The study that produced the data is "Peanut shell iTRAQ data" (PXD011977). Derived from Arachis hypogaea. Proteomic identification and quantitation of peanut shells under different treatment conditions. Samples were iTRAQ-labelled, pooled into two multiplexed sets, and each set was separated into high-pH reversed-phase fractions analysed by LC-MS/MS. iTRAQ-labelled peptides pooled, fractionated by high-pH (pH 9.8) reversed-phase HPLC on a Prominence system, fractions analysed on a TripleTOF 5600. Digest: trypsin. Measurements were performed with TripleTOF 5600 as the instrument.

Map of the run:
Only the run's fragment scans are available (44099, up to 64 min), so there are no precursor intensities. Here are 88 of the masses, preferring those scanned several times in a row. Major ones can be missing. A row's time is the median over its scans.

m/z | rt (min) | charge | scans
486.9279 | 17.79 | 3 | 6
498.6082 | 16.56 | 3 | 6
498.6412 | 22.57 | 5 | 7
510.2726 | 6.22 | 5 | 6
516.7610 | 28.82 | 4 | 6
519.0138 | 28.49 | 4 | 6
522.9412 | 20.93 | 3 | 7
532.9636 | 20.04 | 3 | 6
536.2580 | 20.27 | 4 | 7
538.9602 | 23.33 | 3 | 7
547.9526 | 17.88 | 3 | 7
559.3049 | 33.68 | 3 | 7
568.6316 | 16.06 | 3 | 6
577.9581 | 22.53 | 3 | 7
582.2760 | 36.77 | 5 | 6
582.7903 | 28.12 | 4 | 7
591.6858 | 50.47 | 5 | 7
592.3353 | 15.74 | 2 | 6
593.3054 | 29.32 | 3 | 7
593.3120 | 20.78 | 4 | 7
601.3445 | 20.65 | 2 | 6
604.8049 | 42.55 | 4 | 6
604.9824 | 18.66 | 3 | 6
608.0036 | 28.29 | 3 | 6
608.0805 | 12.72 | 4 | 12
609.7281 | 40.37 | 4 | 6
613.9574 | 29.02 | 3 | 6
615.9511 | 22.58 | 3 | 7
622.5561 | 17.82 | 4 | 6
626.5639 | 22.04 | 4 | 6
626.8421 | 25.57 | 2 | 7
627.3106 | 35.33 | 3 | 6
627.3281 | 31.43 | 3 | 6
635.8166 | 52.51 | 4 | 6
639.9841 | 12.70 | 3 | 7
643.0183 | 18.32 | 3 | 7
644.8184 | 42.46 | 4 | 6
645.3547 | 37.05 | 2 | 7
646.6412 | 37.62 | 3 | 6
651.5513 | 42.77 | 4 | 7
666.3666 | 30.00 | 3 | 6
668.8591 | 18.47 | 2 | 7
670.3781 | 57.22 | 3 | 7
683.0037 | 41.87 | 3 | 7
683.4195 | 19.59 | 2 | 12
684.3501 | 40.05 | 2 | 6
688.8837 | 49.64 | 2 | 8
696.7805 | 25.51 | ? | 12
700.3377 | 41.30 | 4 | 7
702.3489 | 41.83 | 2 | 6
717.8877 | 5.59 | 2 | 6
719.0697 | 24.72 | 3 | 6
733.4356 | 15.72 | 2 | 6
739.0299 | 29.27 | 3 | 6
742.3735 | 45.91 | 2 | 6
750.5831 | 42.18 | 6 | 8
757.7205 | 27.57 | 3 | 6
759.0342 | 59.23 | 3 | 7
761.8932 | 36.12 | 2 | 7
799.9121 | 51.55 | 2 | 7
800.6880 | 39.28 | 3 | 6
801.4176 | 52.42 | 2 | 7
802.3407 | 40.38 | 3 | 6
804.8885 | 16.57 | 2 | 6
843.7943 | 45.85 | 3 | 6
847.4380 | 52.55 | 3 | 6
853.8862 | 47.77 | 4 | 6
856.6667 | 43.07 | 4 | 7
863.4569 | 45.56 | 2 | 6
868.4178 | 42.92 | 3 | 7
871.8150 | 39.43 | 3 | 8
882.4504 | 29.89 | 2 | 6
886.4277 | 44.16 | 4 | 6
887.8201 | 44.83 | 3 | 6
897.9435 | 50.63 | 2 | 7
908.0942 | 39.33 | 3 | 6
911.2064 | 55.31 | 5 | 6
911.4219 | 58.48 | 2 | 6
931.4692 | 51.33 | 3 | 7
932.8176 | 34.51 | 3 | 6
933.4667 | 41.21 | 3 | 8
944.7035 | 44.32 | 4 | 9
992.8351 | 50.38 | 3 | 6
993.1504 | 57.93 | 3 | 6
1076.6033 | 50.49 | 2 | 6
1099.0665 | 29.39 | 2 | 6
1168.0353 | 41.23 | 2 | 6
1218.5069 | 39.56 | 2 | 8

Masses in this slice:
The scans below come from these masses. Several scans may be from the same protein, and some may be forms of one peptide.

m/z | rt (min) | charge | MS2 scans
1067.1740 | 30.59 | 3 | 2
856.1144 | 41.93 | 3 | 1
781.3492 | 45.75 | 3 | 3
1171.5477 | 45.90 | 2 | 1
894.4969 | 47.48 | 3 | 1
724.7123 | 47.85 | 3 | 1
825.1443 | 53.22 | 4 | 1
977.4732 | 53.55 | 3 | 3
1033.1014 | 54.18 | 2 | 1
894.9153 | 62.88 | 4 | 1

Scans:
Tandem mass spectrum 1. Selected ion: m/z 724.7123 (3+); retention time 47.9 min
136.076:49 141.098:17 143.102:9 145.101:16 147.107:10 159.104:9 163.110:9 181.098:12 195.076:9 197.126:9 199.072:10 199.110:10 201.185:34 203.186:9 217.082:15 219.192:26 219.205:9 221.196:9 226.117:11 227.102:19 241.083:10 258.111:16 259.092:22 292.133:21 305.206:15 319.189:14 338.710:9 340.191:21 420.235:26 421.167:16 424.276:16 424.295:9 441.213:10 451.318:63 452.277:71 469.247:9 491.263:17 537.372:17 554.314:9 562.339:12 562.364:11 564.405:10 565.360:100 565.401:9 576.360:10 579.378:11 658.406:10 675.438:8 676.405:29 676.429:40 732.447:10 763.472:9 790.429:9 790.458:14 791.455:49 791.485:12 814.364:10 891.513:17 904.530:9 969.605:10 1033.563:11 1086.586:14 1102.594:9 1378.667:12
Annotation:
mz,ion
451.318,y1
579.378,y2
562.339,y7^2+
576.360,b3
1086.586,precursor^2+
Call: (itraq8)-ASIDQDDSTLSRQK(itraq8), 20%; else (itraq8)-FASFETVVEMLYK(itraq8), 15%; else something unlisted, 65%
Another sequence also explains some of the peaks.

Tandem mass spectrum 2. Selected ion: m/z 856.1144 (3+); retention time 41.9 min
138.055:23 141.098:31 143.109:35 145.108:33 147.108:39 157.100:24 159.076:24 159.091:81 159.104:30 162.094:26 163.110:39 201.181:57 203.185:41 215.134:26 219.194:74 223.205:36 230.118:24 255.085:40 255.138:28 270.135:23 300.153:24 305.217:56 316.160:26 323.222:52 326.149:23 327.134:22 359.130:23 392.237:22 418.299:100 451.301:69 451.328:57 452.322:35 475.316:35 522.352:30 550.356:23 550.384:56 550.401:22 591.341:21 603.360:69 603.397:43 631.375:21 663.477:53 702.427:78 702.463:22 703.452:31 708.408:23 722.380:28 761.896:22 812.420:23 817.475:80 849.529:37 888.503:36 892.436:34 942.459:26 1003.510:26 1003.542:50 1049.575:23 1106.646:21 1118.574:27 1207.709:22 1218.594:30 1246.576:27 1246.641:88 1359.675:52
Annotation:
mz,ion
451.328,y1
550.384,y2
663.477,y3
1106.646,y7
1207.709,y8
418.299,b1
475.316,b2
702.463,b4
817.475,b5
888.503,b6
1003.542,b7
1118.574,b8
1246.641,b9
159.091,immonium W
Call: (itraq8)-LGQVDADDQLTGAEWLVK(itraq8), 99%

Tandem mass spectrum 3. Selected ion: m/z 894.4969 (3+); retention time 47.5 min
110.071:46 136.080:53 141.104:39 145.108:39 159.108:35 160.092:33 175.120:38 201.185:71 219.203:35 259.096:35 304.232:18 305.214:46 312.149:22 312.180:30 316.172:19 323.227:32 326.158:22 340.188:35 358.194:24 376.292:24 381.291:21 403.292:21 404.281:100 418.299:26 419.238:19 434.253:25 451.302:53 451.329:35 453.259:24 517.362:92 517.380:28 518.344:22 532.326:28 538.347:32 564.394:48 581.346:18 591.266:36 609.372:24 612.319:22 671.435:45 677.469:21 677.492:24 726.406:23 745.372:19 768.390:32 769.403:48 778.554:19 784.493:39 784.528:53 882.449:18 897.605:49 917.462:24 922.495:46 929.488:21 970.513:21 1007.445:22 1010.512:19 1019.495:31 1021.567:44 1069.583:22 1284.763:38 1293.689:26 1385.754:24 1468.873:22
Annotation:
mz,ion
564.394,y2
677.492,y3
404.281,b1
517.362,b2
671.435,b4
784.528,b5
897.605,b6
1284.763,b11
1468.873,b13
376.292,a1
305.214,intact tag
Call: (itraq8)-VLPGLIGGSADLASSNM(ox)TLLK(itraq8), 70%; else (itraq8)-VLPGLLGGSADLASSNM(ox)TLLK(itraq8), 20%
These differ only by I and L, which have the same mass.

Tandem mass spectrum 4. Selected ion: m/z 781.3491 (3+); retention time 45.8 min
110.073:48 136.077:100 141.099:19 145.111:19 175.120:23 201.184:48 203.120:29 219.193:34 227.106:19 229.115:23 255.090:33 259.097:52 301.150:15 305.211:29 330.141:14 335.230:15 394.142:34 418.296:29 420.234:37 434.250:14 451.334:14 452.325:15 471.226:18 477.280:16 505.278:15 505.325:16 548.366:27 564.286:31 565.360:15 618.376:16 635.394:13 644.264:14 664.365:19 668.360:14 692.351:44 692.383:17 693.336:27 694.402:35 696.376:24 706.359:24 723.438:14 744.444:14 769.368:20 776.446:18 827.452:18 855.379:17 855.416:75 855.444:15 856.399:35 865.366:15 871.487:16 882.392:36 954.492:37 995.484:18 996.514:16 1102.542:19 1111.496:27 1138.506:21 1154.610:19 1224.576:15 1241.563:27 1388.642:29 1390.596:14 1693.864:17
Annotation:
mz,ion
175.120,y1
882.392,y7
995.484,y8
1241.563,y10
1388.642,y11
420.234,b1
564.286,b3
692.351,b4
855.416,b5
954.492,b6
865.366,y7-NH3
394.142,internal-FMD
136.077,immonium Y
305.211,intact tag
Call: (itraq8)-DGSQYVFMDLNTFEESR, 99%

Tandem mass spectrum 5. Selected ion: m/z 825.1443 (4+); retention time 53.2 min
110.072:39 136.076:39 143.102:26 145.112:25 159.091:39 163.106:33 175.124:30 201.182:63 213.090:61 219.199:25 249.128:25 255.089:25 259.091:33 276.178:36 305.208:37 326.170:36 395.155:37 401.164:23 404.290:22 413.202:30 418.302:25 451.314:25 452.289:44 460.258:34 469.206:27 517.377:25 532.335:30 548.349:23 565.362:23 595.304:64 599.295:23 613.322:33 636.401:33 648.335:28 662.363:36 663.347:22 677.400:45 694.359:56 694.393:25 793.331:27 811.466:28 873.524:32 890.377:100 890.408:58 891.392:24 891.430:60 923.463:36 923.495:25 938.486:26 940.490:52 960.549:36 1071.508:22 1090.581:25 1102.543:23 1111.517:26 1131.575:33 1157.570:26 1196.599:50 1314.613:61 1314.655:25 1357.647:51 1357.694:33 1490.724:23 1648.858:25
Annotation:
mz,ion
938.486,y8
1357.694,y12
452.289,b1
565.362,b2
636.401,b3
923.463,b6
1157.570,b8
1490.724,b11
110.072,immonium H
136.076,immonium Y
Call: (itraq8)-FLAGDDFSFADLSHLPNAHYLVTATDR, 90%

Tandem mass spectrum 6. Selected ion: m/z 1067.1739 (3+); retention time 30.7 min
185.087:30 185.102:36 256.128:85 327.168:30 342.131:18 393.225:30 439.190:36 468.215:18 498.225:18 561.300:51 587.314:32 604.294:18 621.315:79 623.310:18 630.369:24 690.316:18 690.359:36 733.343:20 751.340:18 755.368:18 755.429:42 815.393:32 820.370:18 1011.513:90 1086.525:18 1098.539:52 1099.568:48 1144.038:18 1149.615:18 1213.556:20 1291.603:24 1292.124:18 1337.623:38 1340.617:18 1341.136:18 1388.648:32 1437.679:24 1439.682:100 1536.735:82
Annotation:
mz,ion
393.225,y3
621.315,y5
815.393,y7
1011.513,y9
1098.539,y10
1213.556,y11
1439.682,y13
1536.735,y14
1144.038,y22^2+
1291.603,y25^2+
1388.648,y27^2+
256.128,b3
327.168,b4
604.294,y5-NH3
1086.525,y21-H2O^2+
561.300,internal-PPPTPA
587.314,internal-PPPPPT
Call: (ac)-AAAAPPPPPTPAPEPAMGPPEDSPVGHPMFAR, 90%

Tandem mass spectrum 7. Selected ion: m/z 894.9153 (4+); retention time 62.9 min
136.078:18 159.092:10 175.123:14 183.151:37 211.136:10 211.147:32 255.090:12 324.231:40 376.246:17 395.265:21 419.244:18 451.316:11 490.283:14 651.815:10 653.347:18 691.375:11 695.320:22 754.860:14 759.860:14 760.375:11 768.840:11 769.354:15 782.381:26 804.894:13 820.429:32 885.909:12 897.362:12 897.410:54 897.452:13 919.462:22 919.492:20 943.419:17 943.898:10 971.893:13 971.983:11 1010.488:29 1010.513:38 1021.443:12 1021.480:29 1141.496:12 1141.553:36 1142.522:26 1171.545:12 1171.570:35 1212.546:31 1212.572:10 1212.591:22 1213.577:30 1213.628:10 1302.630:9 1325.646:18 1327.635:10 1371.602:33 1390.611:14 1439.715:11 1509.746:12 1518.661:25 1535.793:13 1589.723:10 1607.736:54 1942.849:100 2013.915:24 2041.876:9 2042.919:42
Annotation:
mz,ion
419.244,y3
490.283,y4
653.347,y5
782.381,y6
897.410,y7
1010.488,y8
1141.553,y9
1212.572,y10
1325.646,y11
1535.793,y13
376.246,b1
691.375,b3
820.429,b4
919.492,b5
1171.570,b7
1302.630,b8
651.815,b8^2+
695.320,b9^2+
1607.736,b11
885.909,b12^2+
943.419,b13^2+
1942.849,b14
1021.480,b15^2+
759.860,b10-H2O^2+
1589.723,b11-H2O
324.231,internal-PLL
395.265,internal-PLLA
136.078,immonium Y
159.092,immonium W
Call: (itraq8)-AWEEVHDMSFAYDGVPLLAMLDEYAMLR, 99%

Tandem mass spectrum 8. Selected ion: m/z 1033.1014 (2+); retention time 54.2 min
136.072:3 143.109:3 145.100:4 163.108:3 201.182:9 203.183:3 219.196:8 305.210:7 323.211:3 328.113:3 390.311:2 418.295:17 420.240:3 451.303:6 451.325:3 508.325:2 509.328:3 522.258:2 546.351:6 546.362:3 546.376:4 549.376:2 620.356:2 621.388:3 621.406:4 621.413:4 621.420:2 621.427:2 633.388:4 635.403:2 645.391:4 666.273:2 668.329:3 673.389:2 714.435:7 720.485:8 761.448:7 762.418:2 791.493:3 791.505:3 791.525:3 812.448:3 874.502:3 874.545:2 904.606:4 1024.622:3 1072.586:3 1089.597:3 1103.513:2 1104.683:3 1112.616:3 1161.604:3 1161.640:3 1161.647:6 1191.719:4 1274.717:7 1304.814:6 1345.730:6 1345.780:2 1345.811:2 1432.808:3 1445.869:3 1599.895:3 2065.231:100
Annotation:
mz,ion
451.325,y1
621.427,y3
720.485,y4
791.525,y5
904.606,y6
1104.683,y8
1191.719,y9
1304.814,y10
418.295,b1
546.351,b2
633.388,b3
761.448,b4
874.545,b5
1161.640,b8
1274.717,b9
1345.780,b10
1072.586,b7-H2O
1024.622,precursor-NH3^2+
2065.231,precursor
305.210,intact tag
Call: (itraq8)-IQSQLSEALAVIGK(itraq8), 99%

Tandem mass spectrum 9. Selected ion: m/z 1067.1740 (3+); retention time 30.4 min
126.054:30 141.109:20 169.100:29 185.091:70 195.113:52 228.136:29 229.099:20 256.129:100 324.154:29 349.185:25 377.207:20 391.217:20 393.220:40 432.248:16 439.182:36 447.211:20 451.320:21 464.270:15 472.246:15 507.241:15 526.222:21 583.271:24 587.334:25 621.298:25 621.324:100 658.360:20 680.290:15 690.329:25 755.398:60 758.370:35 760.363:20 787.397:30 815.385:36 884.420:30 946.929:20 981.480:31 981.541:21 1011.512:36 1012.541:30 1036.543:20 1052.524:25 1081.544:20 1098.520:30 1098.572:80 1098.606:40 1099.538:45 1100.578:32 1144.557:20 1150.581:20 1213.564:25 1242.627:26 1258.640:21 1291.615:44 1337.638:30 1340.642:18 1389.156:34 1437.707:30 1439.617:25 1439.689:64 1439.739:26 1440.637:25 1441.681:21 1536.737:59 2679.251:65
Same precursor as scan 6 and at about the same time. Shared peaks include scan 6's y3, y5, y7, y9, y11, y13, y14 and y25^2+.
Annotation:
mz,ion
393.220,y3
621.324,y5
758.370,y6
815.385,y7
1011.512,y9
1098.572,y10
1213.564,y11
1439.689,y13
1536.737,y14
946.929,y18^2+
1291.615,y25^2+
2679.251,y26
185.091,b2
256.129,b3
507.241,y4-NH3
1081.544,y10-NH3
760.363,y14-NH3^2+
228.136,a3
195.113,internal-PP
229.099,internal-PM
324.154,internal-PEP
439.182,internal-PPED
Call: (ac)-AAAAPPPPPTPAPEPAMGPPEDSPVGHPMFAR, 90%

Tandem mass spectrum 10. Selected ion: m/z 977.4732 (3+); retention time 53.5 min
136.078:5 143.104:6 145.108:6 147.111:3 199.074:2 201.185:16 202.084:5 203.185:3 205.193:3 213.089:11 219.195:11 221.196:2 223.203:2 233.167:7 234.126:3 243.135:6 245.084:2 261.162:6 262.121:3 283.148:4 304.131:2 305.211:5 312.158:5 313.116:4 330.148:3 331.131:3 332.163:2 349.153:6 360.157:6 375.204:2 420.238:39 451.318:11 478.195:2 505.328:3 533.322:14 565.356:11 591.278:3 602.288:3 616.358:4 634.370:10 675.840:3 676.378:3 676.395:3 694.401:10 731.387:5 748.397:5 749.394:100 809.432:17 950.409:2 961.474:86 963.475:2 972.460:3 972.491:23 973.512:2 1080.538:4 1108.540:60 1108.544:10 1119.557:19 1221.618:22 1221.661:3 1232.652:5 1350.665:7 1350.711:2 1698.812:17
Annotation:
mz,ion
451.318,y1
565.356,y2
694.401,y3
809.432,y4
972.491,y5
1119.557,y6
1232.652,y7
420.238,b1
533.322,b2
634.370,b3
749.394,b4
961.474,b6
1108.544,b7
1221.618,b8
1350.665,b9
1698.812,b12
676.395,y3-H2O
616.358,b3-H2O
731.387,b4-H2O
505.328,a2
243.135,internal-LE
360.157,internal-PDF
375.204,internal-NFL
478.195,internal-ESNF
305.211,intact tag
Call: (itraq8)-DITDPDFLESNFLFYDENK(itraq8), 99%

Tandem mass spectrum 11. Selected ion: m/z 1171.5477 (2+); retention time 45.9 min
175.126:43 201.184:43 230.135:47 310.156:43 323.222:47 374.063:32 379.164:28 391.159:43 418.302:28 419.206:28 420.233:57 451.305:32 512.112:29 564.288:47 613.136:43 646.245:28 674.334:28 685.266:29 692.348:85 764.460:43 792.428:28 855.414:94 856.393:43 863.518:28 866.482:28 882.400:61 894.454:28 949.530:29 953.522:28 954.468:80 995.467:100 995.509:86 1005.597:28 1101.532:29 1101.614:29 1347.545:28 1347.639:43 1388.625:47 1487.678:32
Same neutral mass as scan 4, at another charge and at about the same time. The peaks in common include that scan's b1, b3, b4, b5, y7, y8 and y11.
Annotation:
mz,ion
882.400,y7
995.467,y8
1388.625,y11
1487.678,y12
420.233,b1
564.288,b3
692.348,b4
855.414,b5
954.468,b6
1101.532,b7
1347.639,b9
674.334,b4-H2O
Call: (itraq8)-DGSQYVFMDLNTFEESR, 99%

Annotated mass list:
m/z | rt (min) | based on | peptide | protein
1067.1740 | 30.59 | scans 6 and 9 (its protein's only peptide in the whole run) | (ac)-AAAAPPPPPTPAPEPAMGPPEDSPVGHPMFAR | N-acetyltransferase domain-containing protein (A0A445B8S4) (rests on one peptide)
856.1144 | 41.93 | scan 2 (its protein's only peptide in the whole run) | (itraq8)-LGQVDADDQLTGAEWLVK(itraq8) | Dipeptidyl peptidase (A0A445BSD1) (rests on one peptide)
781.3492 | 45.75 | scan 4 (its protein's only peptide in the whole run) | (itraq8)-DGSQYVFMDLNTFEESR | Elongation factor P (A0A444ZKS3) (rests on one peptide)
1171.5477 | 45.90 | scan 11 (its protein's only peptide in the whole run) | (itraq8)-DGSQYVFMDLNTFEESR | Elongation factor P (A0A444ZKS3) (rests on one peptide)
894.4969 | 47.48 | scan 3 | (itraq8)-VLPGLIGGSADLASSNM(ox)TLLK(itraq8) (I or L uncertain) | transketolase (A0A445BDQ8)
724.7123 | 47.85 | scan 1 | (itraq8)-ASIDQDDSTLSRQK(itraq8) (only a guess) | -
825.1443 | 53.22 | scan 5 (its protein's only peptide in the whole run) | (itraq8)-FLAGDDFSFADLSHLPNAHYLVTATDR | glutathione transferase (A0A444YG61) (rests on one peptide)
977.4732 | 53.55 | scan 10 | (itraq8)-DITDPDFLESNFLFYDENK(itraq8) | Tyrosinase copper-binding domain-containing protein (A0A444ZWU6)
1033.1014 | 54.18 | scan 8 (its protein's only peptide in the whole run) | (itraq8)-IQSQLSEALAVIGK(itraq8) | Importin N-terminal domain-containing protein (A0A445CPG8) (rests on one peptide)
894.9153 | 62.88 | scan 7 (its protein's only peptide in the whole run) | (itraq8)-AWEEVHDMSFAYDGVPLLAMLDEYAMLR | 65-kDa microtubule-associated protein (A0A445EWU8) (rests on one peptide)